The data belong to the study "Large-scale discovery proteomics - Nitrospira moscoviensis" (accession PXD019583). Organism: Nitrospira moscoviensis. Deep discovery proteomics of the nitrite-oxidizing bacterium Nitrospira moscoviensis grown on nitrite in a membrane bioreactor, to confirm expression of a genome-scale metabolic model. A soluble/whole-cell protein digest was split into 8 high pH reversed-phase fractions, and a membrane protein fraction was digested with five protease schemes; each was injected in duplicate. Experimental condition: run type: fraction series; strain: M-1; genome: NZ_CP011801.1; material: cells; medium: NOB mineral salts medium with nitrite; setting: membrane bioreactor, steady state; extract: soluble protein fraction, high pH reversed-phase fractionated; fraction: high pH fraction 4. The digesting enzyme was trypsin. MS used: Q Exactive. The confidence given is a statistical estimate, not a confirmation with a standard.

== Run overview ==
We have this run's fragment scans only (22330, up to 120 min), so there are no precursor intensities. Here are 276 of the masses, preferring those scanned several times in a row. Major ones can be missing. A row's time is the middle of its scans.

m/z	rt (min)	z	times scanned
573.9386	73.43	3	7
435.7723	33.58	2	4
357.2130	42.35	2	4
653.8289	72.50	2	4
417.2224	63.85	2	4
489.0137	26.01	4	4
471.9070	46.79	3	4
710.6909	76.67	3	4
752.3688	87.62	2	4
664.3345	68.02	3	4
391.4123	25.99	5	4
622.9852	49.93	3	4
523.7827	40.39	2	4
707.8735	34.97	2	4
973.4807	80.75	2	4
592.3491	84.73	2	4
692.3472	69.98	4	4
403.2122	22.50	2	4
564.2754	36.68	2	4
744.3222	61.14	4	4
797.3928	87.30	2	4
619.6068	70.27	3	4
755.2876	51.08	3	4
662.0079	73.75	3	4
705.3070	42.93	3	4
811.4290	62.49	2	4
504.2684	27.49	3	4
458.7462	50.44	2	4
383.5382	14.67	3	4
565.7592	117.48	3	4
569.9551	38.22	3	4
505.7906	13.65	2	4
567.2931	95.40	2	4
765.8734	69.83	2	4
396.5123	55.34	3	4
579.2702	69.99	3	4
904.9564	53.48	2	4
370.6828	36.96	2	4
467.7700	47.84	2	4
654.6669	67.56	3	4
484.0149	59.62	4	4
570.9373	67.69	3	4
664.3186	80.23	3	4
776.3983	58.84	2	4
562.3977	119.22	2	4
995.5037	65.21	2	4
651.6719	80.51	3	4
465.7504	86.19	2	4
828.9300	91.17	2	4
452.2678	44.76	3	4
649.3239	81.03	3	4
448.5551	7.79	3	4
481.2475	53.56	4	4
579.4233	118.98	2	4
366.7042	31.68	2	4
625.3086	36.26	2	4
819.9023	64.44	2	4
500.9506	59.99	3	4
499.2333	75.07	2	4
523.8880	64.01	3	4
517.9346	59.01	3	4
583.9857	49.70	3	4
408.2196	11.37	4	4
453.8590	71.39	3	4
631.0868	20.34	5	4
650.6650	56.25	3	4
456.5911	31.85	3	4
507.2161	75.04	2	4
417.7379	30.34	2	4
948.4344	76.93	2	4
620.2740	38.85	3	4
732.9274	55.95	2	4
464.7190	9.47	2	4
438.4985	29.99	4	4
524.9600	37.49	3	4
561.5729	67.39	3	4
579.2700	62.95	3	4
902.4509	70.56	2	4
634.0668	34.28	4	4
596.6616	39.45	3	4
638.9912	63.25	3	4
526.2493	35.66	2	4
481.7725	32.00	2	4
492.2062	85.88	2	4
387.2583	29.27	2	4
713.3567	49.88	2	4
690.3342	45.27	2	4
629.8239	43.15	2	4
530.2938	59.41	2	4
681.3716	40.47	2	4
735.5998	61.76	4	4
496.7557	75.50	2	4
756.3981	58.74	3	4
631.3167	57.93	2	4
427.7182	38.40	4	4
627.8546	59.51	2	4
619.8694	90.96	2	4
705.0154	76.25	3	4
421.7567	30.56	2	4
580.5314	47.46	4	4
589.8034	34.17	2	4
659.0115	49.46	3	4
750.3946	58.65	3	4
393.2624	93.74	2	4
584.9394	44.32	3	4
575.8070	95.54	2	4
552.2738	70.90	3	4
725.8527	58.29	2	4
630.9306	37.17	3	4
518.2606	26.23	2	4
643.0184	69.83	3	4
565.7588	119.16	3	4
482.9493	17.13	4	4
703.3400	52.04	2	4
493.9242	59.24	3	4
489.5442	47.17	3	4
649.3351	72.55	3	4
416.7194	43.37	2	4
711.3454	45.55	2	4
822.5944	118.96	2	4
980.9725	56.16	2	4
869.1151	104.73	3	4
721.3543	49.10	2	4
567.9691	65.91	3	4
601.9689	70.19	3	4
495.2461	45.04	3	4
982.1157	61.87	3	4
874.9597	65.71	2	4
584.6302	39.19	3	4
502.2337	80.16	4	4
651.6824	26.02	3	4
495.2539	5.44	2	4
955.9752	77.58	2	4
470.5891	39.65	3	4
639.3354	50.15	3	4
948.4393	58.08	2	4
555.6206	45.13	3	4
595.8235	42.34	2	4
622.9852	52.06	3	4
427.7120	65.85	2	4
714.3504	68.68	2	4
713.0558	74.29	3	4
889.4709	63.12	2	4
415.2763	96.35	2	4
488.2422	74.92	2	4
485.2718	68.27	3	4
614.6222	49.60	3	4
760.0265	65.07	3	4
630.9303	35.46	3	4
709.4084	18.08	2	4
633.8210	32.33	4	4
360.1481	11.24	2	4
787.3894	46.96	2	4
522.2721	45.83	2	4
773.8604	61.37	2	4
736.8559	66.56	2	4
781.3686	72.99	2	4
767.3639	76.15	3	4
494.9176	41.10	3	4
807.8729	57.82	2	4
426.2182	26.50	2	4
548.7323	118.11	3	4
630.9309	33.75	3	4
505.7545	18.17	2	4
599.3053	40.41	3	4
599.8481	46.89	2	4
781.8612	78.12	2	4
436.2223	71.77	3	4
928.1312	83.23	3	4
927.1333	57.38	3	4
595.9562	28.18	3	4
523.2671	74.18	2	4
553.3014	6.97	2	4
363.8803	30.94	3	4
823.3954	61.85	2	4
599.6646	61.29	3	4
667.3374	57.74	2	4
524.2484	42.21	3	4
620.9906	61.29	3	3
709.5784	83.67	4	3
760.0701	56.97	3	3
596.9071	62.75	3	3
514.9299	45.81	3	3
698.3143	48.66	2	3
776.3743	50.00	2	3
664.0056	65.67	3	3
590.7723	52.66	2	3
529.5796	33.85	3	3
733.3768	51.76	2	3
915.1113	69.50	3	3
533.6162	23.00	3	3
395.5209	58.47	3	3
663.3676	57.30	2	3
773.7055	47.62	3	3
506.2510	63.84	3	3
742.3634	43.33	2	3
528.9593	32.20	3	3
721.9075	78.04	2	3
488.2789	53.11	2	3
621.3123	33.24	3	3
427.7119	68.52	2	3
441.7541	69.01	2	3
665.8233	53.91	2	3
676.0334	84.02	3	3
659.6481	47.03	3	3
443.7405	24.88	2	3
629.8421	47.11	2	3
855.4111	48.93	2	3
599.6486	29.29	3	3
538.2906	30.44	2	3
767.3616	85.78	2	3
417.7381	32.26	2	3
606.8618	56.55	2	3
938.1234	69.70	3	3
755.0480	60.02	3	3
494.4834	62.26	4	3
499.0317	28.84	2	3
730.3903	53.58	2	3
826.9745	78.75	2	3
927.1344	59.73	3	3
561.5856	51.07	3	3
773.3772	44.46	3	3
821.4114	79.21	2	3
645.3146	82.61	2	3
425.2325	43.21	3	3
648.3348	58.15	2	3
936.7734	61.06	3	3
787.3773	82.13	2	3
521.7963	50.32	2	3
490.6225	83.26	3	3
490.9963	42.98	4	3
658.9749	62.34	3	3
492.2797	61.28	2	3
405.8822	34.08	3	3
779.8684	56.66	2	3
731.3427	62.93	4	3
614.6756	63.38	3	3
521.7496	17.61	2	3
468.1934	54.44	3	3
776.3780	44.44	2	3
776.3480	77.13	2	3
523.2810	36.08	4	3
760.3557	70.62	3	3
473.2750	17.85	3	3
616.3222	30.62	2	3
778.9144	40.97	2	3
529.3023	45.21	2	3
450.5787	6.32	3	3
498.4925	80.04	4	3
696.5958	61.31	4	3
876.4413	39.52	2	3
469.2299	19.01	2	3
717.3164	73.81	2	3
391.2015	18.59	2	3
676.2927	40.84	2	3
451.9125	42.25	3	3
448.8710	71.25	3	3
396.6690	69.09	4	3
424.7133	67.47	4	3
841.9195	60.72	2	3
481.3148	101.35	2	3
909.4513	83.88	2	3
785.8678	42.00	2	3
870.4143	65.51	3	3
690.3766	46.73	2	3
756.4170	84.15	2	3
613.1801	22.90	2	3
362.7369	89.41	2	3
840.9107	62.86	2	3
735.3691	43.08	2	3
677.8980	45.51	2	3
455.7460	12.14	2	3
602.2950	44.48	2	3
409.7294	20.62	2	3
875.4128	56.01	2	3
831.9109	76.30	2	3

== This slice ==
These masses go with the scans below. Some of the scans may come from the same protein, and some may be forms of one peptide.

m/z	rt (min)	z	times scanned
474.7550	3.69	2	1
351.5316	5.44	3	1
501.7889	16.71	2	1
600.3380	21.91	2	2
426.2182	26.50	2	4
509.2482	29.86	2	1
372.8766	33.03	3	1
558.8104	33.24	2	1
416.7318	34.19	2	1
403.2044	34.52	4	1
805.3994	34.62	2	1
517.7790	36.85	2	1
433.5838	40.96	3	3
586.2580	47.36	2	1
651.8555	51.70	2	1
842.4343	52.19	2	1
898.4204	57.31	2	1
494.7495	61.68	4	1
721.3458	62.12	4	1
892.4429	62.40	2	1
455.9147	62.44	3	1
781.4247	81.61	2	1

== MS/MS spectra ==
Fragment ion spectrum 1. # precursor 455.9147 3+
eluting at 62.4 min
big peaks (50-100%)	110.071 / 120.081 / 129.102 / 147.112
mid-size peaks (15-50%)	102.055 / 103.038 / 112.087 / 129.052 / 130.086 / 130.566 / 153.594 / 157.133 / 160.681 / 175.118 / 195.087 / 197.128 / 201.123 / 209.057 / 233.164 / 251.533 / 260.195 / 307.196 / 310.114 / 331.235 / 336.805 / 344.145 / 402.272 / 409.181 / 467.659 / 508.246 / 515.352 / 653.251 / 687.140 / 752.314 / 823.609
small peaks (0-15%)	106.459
Peptide: VDGHVDEVLAALK
Reliability: secure
Source protein: thioredoxin-dependent peroxiredoxin (bcp, A0A0K2GAH9)
Peak annotations: 147.112: y1, 260.195: y2, 331.235: y3, 402.272: y4, 515.352: y5, 409.181: b4, 508.246: b5, 752.314: b7, 129.102: y1-H2O, 130.086: y1-NH3, 310.114: int DGH, 344.145: int VDE, 102.055: Imm-E, 110.071: Imm-H

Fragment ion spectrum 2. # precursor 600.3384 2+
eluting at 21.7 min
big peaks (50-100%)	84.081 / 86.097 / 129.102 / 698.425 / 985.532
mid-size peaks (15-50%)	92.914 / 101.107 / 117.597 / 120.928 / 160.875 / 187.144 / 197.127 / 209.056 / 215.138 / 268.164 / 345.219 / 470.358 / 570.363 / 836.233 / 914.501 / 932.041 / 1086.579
Peptide: ITASEGAGRLPK
Reliability: probable
Source protein: Uncharacterized protein (NITMOv2_0568, A0A0K2G824)
Peak annotations: 570.363: y5, 698.425: y7, 914.501: y9, 985.532: y10, 1086.579: y11, 215.138: b2, 129.102: y1-H2O, 197.127: b2-H2O, 268.164: b3-H2O, 187.144: a2, 84.081: Imm-K-NH3, 86.097: Imm-L/I, 101.107: Imm-K

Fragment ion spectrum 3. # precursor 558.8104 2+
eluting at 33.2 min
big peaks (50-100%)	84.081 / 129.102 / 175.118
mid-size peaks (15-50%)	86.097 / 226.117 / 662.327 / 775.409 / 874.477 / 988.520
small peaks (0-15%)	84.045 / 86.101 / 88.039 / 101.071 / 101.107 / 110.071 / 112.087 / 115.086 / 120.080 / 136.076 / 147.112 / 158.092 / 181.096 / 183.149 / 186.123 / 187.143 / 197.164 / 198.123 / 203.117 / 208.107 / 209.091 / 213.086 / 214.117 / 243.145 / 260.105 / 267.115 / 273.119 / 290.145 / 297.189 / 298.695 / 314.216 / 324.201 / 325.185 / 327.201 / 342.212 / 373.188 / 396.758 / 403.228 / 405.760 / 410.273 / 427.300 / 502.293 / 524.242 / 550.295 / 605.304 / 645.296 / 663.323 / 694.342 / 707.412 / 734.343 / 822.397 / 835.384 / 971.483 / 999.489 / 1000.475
Peptide: KNVLC[+57.0215]VIDR
Reliability: secure
Source protein: Uncharacterized protein (NITMOv2_3785, A0A0K2GGW2)
Peak annotations: 175.118: y1, 290.145: y2, 403.228: y3, 502.293: y4, 662.327: y5, 775.409: y6, 874.477: y7, 988.520: y8, 243.145: b2, 342.212: b3, 158.092: y1-NH3, 273.119: y2-NH3, 645.296: y5-NH3, 226.117: b2-NH3, 324.201: b3-H2O, 325.185: b3-NH3, 101.107: a1, 314.216: a3, 550.295: precursor-NH3²⁺, 186.123: int NV-CO, 214.117: int NV, 260.105: int C[+57.0215]V, 327.201: int NVL, 373.188: int VLC[+57.0215], 84.081: Imm-K-NH3, 86.097: Imm-L/I, 88.039: Imm-D, 112.087: Imm-R-NH3

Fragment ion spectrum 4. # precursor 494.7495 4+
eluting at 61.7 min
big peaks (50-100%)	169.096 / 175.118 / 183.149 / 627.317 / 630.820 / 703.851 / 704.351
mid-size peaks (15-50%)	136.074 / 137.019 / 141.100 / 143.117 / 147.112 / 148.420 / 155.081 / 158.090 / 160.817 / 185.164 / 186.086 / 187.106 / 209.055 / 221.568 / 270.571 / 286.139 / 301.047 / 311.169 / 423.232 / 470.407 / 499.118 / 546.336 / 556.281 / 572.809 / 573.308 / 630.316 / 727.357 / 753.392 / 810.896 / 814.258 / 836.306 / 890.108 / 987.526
Peptide: ANAVDVFDLADRAEDAKR
Reliability: probable
Source protein: Radical SAM core domain-containing protein (NITMOv2_1729, A0A0K2GBA0)
Peak annotations: 175.118: y1, 423.232: y7²⁺, 572.809: y10²⁺, 630.316: y11²⁺, 703.851: y12²⁺, 753.392: y13²⁺, 810.896: y14²⁺, 186.086: b2, 158.090: a2, 286.139: int AVD, 573.308: y10²⁺ iso1, 630.820: y11²⁺ iso1, 704.351: y12²⁺ iso1

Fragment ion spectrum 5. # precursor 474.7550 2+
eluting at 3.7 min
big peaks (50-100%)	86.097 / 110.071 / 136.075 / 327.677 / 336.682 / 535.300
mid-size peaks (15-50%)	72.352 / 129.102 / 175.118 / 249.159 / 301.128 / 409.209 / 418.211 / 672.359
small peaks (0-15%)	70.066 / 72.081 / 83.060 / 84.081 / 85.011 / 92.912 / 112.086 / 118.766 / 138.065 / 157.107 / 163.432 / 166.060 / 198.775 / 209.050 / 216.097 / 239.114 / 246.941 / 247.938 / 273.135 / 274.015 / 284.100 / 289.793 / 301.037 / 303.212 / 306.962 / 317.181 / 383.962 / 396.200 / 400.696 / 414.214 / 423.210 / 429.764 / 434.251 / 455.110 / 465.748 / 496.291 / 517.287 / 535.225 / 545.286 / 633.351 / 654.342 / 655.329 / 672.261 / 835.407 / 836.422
Peptide: IYHTMKR
Reliability: secure
Source protein: Aconitate hydratase A (acnA, A0A0K2G845)
Peak annotations: 175.118: y1, 303.212: y2, 434.251: y3, 535.300: y4, 672.359: y5, 336.682: y5²⁺, 835.407: y6, 418.211: y6²⁺, 414.214: b3, 157.107: y1-H2O, 517.287: y4-H2O, 654.342: y5-H2O, 655.329: y5-NH3, 327.677: y5-H2O²⁺, 409.209: y6-H2O²⁺, 396.200: b3-H2O, 249.159: a2, 465.748: precursor-H2O²⁺, 239.114: int HT, 273.135: int YH-CO, 301.128: int YH, 84.081: Imm-K-NH3, 86.097: Imm-L/I, 110.071: Imm-H, 112.086: Imm-R-NH3, 136.075: Imm-Y

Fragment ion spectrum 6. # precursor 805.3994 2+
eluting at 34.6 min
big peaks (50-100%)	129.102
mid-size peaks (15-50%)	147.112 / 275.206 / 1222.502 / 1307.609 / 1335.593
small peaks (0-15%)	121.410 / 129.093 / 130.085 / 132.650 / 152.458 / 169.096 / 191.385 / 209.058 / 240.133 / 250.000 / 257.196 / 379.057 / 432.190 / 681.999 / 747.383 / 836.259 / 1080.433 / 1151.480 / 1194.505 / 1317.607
Peptide: EAC[+57.0215]DFRDSVAAIKK
Reliability: probable
Source protein: thioredoxin-dependent peroxiredoxin (bcp, A0A0K2GAH9)
Peak annotations: 147.112: y1, 275.206: y2, 1080.433: b9, 1151.480: b10, 1222.502: b11, 1335.593: b12, 129.102: y1-H2O, 130.085: y1-NH3, 257.196: y2-H2O

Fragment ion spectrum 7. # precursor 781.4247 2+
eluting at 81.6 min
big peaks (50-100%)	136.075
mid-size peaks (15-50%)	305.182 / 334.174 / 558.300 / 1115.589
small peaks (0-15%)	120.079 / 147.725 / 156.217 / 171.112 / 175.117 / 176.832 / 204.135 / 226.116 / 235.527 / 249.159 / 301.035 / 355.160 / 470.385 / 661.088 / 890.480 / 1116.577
Peptide: IGYLPQELETITGK
Reliability: probable
Source protein: Putative ABC-type transport system, ATPase component (NITMOv2_4056, A0A0K2GHL6)
Peak annotations: 204.135: y2, 305.182: y3, 890.480: y8, 1115.589: y10, 558.300: y10²⁺, 171.112: b2, 334.174: b3, 226.116: int PQ, 355.160: int PQE, 136.075: Imm-Y

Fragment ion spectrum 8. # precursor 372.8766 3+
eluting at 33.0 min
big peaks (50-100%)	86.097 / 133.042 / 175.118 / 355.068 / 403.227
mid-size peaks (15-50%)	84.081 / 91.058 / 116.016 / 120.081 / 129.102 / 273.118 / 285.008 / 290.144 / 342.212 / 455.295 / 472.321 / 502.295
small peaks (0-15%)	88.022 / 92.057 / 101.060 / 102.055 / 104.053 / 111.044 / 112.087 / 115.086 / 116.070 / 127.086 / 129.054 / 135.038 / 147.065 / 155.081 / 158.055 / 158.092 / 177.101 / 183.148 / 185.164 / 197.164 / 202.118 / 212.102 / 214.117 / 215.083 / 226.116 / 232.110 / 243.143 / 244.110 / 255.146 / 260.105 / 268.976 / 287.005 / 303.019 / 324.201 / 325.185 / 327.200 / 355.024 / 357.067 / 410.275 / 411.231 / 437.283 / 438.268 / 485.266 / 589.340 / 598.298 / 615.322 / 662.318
The same neutral mass as scan 3, at another charge and at about the same time. The peaks in common include scan 3's b2, b3, y1, y2, y3 and y4.
Peptide: KNVLC[+57.0215]VIDR
Reliability: secure
Source protein: Uncharacterized protein (NITMOv2_3785, A0A0K2GGW2)
Peak annotations: 175.118: y1, 290.144: y2, 403.227: y3, 202.118: y3²⁺, 502.295: y4, 243.143: b2, 342.212: b3, 455.295: b4, 615.322: b5, 158.092: y1-NH3, 273.118: y2-NH3, 485.266: y4-NH3, 226.116: b2-NH3, 324.201: b3-H2O, 325.185: b3-NH3, 437.283: b4-H2O, 438.268: b4-NH3, 598.298: b5-NH3, 214.117: int NV, 232.110: int C[+57.0215]V-CO, 260.105: int C[+57.0215]V, 327.200: int NVL, 84.081: Imm-K-NH3, 86.097: Imm-L/I, 112.087: Imm-R-NH3, 133.042: Imm-C(cam)

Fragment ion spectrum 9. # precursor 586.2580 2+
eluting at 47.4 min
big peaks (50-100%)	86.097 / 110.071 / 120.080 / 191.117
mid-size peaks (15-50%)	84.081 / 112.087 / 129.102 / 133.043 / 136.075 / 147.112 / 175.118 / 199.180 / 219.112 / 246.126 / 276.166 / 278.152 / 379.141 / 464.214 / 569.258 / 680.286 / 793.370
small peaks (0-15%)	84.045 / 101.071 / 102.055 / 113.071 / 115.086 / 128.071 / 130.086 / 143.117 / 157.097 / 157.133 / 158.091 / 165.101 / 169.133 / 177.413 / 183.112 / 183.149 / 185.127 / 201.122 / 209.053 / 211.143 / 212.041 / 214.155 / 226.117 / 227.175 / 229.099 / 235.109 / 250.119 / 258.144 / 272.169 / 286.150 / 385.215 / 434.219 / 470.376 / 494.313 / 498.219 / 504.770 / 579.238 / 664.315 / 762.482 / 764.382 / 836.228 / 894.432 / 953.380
Peptide: AFC[+57.0215]LTDGEMK
Reliability: secure
Source protein: Uncharacterized protein (NITMOv2_3785, A0A0K2GGW2)
Peak annotations: 147.112: y1, 278.152: y2, 464.214: y4, 579.238: y5, 680.286: y6, 793.370: y7, 219.112: b2, 379.141: b3, 129.102: y1-H2O, 130.086: y1-NH3, 191.117: a2, 84.045: Imm-E-H2O, 84.081: Imm-K-NH3, 86.097: Imm-L/I, 102.055: Imm-E, 120.080: Imm-F, 133.043: Imm-C(cam)

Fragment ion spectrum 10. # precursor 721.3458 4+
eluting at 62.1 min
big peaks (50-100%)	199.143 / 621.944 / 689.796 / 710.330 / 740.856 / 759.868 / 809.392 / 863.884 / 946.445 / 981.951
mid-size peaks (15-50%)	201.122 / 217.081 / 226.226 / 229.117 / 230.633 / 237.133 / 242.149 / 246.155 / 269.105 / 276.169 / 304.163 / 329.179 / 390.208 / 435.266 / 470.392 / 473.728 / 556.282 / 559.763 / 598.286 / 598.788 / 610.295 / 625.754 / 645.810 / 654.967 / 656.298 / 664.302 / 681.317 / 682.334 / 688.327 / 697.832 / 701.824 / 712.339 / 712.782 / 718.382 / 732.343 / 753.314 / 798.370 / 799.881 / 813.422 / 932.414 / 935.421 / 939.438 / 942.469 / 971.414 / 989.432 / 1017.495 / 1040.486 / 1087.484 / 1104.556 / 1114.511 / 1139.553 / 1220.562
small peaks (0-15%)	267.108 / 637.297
Peptide: no peptide assigned

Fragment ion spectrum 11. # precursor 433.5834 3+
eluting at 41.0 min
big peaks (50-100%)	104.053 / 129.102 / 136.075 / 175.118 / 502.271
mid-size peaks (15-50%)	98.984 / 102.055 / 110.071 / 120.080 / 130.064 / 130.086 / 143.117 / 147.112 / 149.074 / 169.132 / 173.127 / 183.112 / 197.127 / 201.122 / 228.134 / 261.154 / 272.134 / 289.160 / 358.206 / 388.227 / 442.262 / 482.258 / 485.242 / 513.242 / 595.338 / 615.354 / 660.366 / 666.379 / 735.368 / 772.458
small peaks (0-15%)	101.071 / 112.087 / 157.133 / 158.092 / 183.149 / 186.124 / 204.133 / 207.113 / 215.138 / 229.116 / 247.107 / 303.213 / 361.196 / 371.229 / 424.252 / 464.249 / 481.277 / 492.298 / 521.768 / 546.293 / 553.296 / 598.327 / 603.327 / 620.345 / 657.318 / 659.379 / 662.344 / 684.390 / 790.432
Peptide: ELKELALNVNR
Reliability: secure
Source protein: Uncharacterized protein (NITMOv2_3785, A0A0K2GGW2)
Peak annotations: 175.118: y1, 289.160: y2, 388.227: y3, 502.271: y4, 615.354: y5, 371.229: b3, 684.390: b6, 158.092: y1-NH3, 272.134: y2-NH3, 485.242: y4-NH3, 598.327: y5-NH3, 482.258: b4-H2O, 595.338: b5-H2O, 666.379: b6-H2O, 102.055: a1, 215.138: a2, 442.262: int KELA, 112.087: Imm-R-NH3

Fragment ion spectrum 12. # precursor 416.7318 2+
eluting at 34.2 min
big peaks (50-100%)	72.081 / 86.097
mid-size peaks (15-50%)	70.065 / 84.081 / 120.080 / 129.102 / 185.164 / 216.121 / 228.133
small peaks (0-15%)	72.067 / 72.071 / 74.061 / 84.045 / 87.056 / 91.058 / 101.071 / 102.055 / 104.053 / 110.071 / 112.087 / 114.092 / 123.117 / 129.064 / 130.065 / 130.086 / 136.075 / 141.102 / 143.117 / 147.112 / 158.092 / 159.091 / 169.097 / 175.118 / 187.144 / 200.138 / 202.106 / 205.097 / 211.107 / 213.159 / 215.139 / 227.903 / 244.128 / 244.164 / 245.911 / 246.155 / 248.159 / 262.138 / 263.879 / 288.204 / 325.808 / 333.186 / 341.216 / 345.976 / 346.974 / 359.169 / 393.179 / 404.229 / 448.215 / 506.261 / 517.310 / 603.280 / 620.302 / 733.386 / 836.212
Peptide: VLNLMDK
Reliability: secure
Source protein: Radical SAM core domain-containing protein (NITMOv2_1729, A0A0K2GBA0)
Peak annotations: 147.112: y1, 262.138: y2, 393.179: y3, 506.261: y4, 620.302: y5, 733.386: y6, 213.159: b2, 129.102: y1-H2O, 130.086: y1-NH3, 244.128: y2-H2O, 603.280: y5-NH3, 185.164: a2, 200.138: int LN-CO, 228.133: int LN, 341.216: int LNL, 72.081: Imm-V, 84.081: Imm-K-NH3, 86.097: Imm-L/I, 87.056: Imm-N, 104.053: Imm-M
Likely also present: KGAFILTADGTR [z=3] - 175.118: y1, 333.186: y3, 404.229: b4, 448.215: y4, 517.310: b5

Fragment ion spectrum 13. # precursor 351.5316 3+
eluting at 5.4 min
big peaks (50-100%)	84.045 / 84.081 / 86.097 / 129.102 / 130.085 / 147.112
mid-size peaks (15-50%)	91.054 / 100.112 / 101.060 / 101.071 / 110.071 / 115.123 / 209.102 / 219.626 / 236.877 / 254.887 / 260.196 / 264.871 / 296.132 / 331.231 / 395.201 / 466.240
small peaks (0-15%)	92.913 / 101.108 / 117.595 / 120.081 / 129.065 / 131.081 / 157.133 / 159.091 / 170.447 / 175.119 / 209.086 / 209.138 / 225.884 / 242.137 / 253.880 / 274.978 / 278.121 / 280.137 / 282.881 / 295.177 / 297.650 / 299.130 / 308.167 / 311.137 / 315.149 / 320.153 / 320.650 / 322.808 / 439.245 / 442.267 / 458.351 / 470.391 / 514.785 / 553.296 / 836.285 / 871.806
Peptide: SAHVAQQALK
Reliability: secure
Source protein: Aconitate hydratase A (acnA, A0A0K2G845)
Peak annotations: 147.112: y1, 260.196: y2, 331.231: y3, 296.132: b3, 395.201: b4, 466.240: b5, 297.650: b6²⁺, 129.102: y1-H2O, 130.085: y1-NH3, 442.267: y4-NH3, 439.245: y8-NH3²⁺, 278.121: b3-H2O, 131.081: a2, 84.045: Imm-Q-NH3, 84.081: Imm-K-NH3, 86.097: Imm-L/I, 101.071: Imm-Q, 110.071: Imm-H

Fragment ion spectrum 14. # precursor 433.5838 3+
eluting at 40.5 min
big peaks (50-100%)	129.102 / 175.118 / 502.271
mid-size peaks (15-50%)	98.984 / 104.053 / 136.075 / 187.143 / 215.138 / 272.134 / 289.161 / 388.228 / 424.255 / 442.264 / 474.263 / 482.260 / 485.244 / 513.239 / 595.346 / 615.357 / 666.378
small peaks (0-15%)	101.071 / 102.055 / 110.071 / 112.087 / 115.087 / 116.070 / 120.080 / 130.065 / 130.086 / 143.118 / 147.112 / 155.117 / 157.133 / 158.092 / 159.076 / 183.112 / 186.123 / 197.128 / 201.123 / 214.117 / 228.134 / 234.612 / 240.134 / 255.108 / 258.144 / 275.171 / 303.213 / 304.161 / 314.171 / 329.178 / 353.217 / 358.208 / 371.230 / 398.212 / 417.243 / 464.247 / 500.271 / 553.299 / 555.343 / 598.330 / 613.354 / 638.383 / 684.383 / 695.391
The same precursor as scan 11 and at about the same time. Recurring here: scan 11's b3, b6, y1, y2, y3, y4 and y5.
Peptide: ELKELALNVNR
Reliability: secure
Source protein: Uncharacterized protein (NITMOv2_3785, A0A0K2GGW2)
Peak annotations: 175.118: y1, 289.161: y2, 388.228: y3, 502.271: y4, 615.357: y5, 371.230: b3, 500.271: b4, 613.354: b5, 684.383: b6, 158.092: y1-NH3, 272.134: y2-NH3, 485.244: y4-NH3, 598.330: y5-NH3, 353.217: b3-H2O, 482.260: b4-H2O, 595.346: b5-H2O, 666.378: b6-H2O, 102.055: a1, 215.138: a2, 186.123: int NV-CO, 214.117: int NV, 228.134: int LN, 240.134: int KE-H2O, 258.144: int KE, 314.171: int ELA, 442.264: int KELA, 112.087: Imm-R-NH3

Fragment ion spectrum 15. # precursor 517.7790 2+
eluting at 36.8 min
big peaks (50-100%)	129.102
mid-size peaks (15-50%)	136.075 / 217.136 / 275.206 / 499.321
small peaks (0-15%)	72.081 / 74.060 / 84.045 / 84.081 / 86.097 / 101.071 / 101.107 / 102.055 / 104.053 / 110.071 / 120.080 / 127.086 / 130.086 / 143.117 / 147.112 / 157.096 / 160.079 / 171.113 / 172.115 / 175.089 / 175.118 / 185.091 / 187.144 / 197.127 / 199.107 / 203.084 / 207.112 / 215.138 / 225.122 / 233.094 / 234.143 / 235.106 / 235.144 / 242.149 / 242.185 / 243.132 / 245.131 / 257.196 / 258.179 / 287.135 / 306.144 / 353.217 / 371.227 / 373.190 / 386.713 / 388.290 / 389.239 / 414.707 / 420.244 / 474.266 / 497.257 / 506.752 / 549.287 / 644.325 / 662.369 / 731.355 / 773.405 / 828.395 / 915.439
Peptide: MLQIESVSK
Reliability: secure
Source protein: Putative ABC-type transport system, ATPase component (NITMOv2_4056, A0A0K2GHL6)
Peak annotations: 147.112: y1, 234.143: y2, 420.244: y4, 549.287: y5, 662.369: y6, 245.131: b2, 373.190: b3, 129.102: y1-H2O, 130.086: y1-NH3, 773.405: y7-NH3, 386.713: y7-H2O²⁺, 217.136: a2, 72.081: Imm-V, 84.045: Imm-E-H2O, 84.081: Imm-K-NH3, 86.097: Imm-L/I, 101.071: Imm-Q, 101.107: Imm-K, 102.055: Imm-E, 104.053: Imm-M

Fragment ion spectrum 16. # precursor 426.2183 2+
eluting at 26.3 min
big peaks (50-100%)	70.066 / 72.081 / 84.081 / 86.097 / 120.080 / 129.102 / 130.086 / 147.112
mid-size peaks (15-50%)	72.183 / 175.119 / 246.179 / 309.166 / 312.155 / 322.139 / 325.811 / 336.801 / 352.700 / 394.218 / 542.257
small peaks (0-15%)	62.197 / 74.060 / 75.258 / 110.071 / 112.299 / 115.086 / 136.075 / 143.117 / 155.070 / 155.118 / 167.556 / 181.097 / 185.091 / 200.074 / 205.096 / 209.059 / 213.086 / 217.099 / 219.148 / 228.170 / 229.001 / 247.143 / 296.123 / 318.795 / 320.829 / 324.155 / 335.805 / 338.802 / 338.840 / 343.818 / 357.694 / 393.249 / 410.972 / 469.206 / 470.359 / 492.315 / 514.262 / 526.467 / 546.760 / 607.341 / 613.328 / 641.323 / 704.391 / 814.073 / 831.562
Peptide: M[+15.9949]PDVFVK
Reliability: secure
Source protein: Aconitate hydratase A (acnA, A0A0K2G845)
Peak annotations: 147.112: y1, 246.179: y2, 393.249: y3, 492.315: y4, 607.341: y5, 704.391: y6, 352.700: y6²⁺, 129.102: y1-H2O, 130.086: y1-NH3, 228.170: y2-H2O, 181.097: b2-CH4SO, 296.123: b3-CH4SO, 542.257: b5-CH4SO, 641.323: b6-CH4SO, 217.099: a2, 394.218: precursor-CH4SO²⁺, 312.155: int PDV, 70.066: Imm-P, 72.081: Imm-V, 84.081: Imm-K-NH3, 120.080: Imm-F

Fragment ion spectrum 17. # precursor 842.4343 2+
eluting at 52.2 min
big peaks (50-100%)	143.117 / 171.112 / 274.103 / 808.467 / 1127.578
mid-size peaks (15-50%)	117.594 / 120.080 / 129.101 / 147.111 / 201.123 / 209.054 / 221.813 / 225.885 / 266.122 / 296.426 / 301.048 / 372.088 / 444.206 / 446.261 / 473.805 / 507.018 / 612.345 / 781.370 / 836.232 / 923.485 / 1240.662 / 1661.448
Peptide: AVTGDLGFDPVHQTVK
Reliability: probable
Source protein: Aconitate hydratase A (acnA, A0A0K2G845)
Peak annotations: 147.111: y1, 612.345: y5, 808.467: y7, 923.485: y8, 1127.578: y10, 1240.662: y11, 171.112: b2, 444.206: b5, 129.101: y1-H2O, 143.117: a2, 201.123: int VT, 266.122: int HQ, 274.103: int TGD, 120.080: Imm-F

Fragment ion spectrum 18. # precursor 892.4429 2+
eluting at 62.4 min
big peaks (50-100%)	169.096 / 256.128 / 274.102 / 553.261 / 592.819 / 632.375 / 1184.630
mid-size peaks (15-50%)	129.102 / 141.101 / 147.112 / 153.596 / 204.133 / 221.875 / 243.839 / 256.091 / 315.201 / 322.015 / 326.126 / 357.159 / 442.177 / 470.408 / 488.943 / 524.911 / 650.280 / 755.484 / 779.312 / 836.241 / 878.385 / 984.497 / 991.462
Peptide: ASDAPASPPTAADPFAIGK
Reliability: probable
Source protein: TonB C-terminal domain-containing protein (NITMOv2_4792, A0A0K2GJM9)
Peak annotations: 147.112: y1, 204.133: y2, 632.375: y6, 1184.630: y12, 592.819: y12²⁺, 274.102: b3, 129.102: y1-H2O, 256.091: b3-H2O, 256.128: int PAS, 553.261: int PPTAAD

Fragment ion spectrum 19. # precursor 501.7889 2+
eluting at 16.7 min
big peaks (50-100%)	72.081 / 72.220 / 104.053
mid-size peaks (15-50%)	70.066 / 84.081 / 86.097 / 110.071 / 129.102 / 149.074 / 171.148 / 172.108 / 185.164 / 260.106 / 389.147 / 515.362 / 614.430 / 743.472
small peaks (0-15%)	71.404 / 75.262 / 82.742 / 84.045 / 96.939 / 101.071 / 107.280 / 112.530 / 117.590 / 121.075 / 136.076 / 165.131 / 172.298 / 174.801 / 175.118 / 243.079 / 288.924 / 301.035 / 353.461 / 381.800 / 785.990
Peptide: MQEVVLRK
Reliability: probable
Source protein: Uncharacterized protein (NITMOv2_3785, A0A0K2GGW2)
Peak annotations: 515.362: y4, 614.430: y5, 743.472: y6, 260.106: b2, 389.147: b3, 129.102: y1-H2O, 243.079: b2-NH3, 72.081: Imm-V, 84.045: Imm-E-H2O, 84.081: Imm-K-NH3, 86.097: Imm-L/I, 101.071: Imm-Q, 104.053: Imm-M

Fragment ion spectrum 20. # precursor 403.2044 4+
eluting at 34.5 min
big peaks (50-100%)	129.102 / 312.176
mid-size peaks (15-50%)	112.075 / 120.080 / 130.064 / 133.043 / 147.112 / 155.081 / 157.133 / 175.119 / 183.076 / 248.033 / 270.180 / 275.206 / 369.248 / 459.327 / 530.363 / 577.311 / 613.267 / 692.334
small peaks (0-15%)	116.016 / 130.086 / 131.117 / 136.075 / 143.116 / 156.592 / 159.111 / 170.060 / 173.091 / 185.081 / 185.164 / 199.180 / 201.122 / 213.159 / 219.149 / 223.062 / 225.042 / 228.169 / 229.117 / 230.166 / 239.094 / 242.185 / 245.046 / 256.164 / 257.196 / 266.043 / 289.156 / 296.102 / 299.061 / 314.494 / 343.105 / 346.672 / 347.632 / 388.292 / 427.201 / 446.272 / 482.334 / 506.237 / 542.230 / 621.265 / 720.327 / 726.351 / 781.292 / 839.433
Peptide: EAC[+57.0215]DFRDSVAAIKK
Reliability: probable
Source protein: thioredoxin-dependent peroxiredoxin (bcp, A0A0K2GAH9)
Peak annotations: 147.112: y1, 275.206: y2, 388.292: y3, 459.327: y4, 230.166: y4²⁺, 530.363: y5, 129.102: y1-H2O, 130.086: y1-NH3, 257.196: y2-H2O, 183.076: b2-H2O, 343.105: b3-H2O, 173.091: a2, 120.080: Imm-F, 133.043: Imm-C(cam)

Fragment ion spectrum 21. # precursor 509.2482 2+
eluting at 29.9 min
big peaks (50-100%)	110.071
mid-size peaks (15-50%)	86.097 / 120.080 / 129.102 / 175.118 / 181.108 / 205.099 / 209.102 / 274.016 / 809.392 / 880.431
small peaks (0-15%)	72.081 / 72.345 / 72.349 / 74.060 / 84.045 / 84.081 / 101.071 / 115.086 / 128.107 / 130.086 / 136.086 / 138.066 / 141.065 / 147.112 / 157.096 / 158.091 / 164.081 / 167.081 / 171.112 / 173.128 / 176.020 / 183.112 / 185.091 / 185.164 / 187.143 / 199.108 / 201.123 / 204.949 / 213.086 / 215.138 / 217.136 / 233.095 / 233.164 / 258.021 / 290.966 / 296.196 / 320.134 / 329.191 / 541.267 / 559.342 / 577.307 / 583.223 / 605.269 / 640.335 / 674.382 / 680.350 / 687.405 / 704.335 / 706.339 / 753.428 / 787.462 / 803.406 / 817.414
Peptide: HAEMNFLR
Reliability: secure
Source protein: Putative ABC-type transport system, ATPase component (NITMOv2_4056, A0A0K2GHL6)
Peak annotations: 175.118: y1, 680.350: y5, 809.392: y6, 880.431: y7, 209.102: b2, 583.223: b5, 158.091: y1-NH3, 320.134: b3-H2O, 181.108: a2, 84.045: Imm-E-H2O, 86.097: Imm-L/I, 110.071: Imm-H, 120.080: Imm-F

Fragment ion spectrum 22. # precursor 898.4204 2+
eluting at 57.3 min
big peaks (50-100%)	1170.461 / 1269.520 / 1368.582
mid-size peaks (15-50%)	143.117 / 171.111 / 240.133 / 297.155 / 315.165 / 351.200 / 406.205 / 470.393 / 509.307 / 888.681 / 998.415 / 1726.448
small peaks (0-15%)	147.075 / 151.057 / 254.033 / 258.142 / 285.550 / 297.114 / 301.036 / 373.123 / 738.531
Peptide: GIGSIVVGDENYGEGSSR
Reliability: probable
Source protein: Aconitate hydratase A (acnA, A0A0K2G845)
Peak annotations: 406.205: y4, 998.415: y9, 1170.461: y11, 1269.520: y12, 1368.582: y13, 171.111: b2, 315.165: b4, 297.155: b4-H2O, 509.307: b6-H2O, 143.117: a2, 240.133: int IGS-H2O, 258.142: int IGS

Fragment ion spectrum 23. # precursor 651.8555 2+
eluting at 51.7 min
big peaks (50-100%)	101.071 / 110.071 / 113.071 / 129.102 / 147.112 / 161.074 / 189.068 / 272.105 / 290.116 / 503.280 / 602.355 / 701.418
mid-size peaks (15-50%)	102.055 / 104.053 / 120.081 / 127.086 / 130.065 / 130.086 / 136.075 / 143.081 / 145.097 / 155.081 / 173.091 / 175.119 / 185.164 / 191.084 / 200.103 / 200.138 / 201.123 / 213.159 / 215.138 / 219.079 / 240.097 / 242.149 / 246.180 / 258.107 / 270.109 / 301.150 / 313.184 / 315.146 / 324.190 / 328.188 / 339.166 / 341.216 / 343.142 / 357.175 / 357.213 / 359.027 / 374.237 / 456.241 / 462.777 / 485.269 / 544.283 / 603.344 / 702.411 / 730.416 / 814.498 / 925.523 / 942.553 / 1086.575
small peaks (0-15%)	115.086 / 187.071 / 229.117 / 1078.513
Peptide: GMTAQLVVEQVK
Reliability: secure
Source protein: Radical SAM core domain-containing protein (NITMOv2_1729, A0A0K2GBA0)
Peak annotations: 147.112: y1, 246.180: y2, 374.237: y3, 503.280: y4, 701.418: y6, 814.498: y7, 942.553: y8, 189.068: b2, 290.116: b3, 129.102: y1-H2O, 130.086: y1-NH3, 357.213: y3-NH3, 485.269: y4-H2O, 925.523: y8-NH3, 462.777: y8-H2O²⁺, 272.105: b3-H2O, 343.142: b4-H2O, 161.074: a2, 145.097: int TA-CO, 155.081: int TA-H2O, 173.091: int TA, 185.164: int LV-CO, 200.103: int AQ, 201.123: int VE-CO, 213.159: int LV, 229.117: int VE, 240.097: int EQ-H2O, 242.149: int QL, 258.107: int EQ, 301.150: int TAQ, 313.184: int AQL, 339.166: int VEQ-H2O, 341.216: int QLV, 357.175: int VEQ, 456.241: int VVEQ, 101.071: Imm-Q, 102.055: Imm-E, 104.053: Imm-M

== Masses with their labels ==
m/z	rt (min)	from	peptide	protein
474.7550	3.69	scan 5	IYHTMKR	acnA
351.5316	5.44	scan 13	SAHVAQQALK	acnA
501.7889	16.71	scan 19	MQEVVLRK	Uncharacterized protein (A0A0K2GGW2)
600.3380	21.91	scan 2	ITASEGAGRLPK	Uncharacterized protein (A0A0K2G824)
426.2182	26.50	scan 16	M[+15.9949]PDVFVK	acnA
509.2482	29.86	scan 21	HAEMNFLR	Putative ABC-type transport system, ATPase component (A0A0K2GHL6)
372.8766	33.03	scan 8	KNVLC[+57.0215]VIDR	Uncharacterized protein (A0A0K2GGW2)
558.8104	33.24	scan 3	KNVLC[+57.0215]VIDR	Uncharacterized protein (A0A0K2GGW2)
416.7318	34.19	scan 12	VLNLMDK	Radical SAM core domain-containing protein (A0A0K2GBA0)
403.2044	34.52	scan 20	EAC[+57.0215]DFRDSVAAIKK	bcp
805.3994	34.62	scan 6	EAC[+57.0215]DFRDSVAAIKK	bcp
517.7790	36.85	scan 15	MLQIESVSK	Putative ABC-type transport system, ATPase component (A0A0K2GHL6)
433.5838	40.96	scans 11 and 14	ELKELALNVNR	Uncharacterized protein (A0A0K2GGW2)
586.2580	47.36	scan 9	AFC[+57.0215]LTDGEMK	Uncharacterized protein (A0A0K2GGW2)
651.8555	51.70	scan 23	GMTAQLVVEQVK	Radical SAM core domain-containing protein (A0A0K2GBA0)
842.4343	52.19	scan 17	AVTGDLGFDPVHQTVK	acnA
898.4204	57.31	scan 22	GIGSIVVGDENYGEGSSR	acnA
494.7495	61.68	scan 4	ANAVDVFDLADRAEDAKR	Radical SAM core domain-containing protein (A0A0K2GBA0)
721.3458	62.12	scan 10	no label	-
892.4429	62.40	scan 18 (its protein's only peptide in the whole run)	ASDAPASPPTAADPFAIGK	TonB C-terminal domain-containing protein (A0A0K2GJM9) (rests on one peptide)
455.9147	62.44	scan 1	VDGHVDEVLAALK	bcp
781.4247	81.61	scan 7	IGYLPQELETITGK	Putative ABC-type transport system, ATPase component (A0A0K2GHL6)

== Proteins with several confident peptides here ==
- Scans 1, 6 and 20: 2 peptides of thioredoxin-dependent peroxiredoxin (bcp, A0A0K2GAH9). These scans cover residues 50-63 and 142-154 of its 155 residues.
- Scans 3, 8, 9, 11, 14 and 19: 4 peptides of Uncharacterized protein (NITMOv2_3785, A0A0K2GGW2). These scans cover residues 19-29 and 61-86 of its 90 residues.
- Scans 4, 12 and 23: 3 peptides of Radical SAM core domain-containing protein (NITMOv2_1729, A0A0K2GBA0). These scans cover residues 112-129, 372-383 and 460-466 of its 650 residues.
- Scans 5, 13, 16, 17 and 22: 5 peptides of Aconitate hydratase A (acnA, A0A0K2G845). These scans cover residues 13-19, 367-376, 394-400, 471-486 and 626-643 of its 748 residues.
- Scans 7, 15 and 21: 3 peptides of Putative ABC-type transport system, ATPase component (NITMOv2_4056, A0A0K2GHL6). These scans cover residues 1-9, 66-79 and 370-377 of its 613 residues.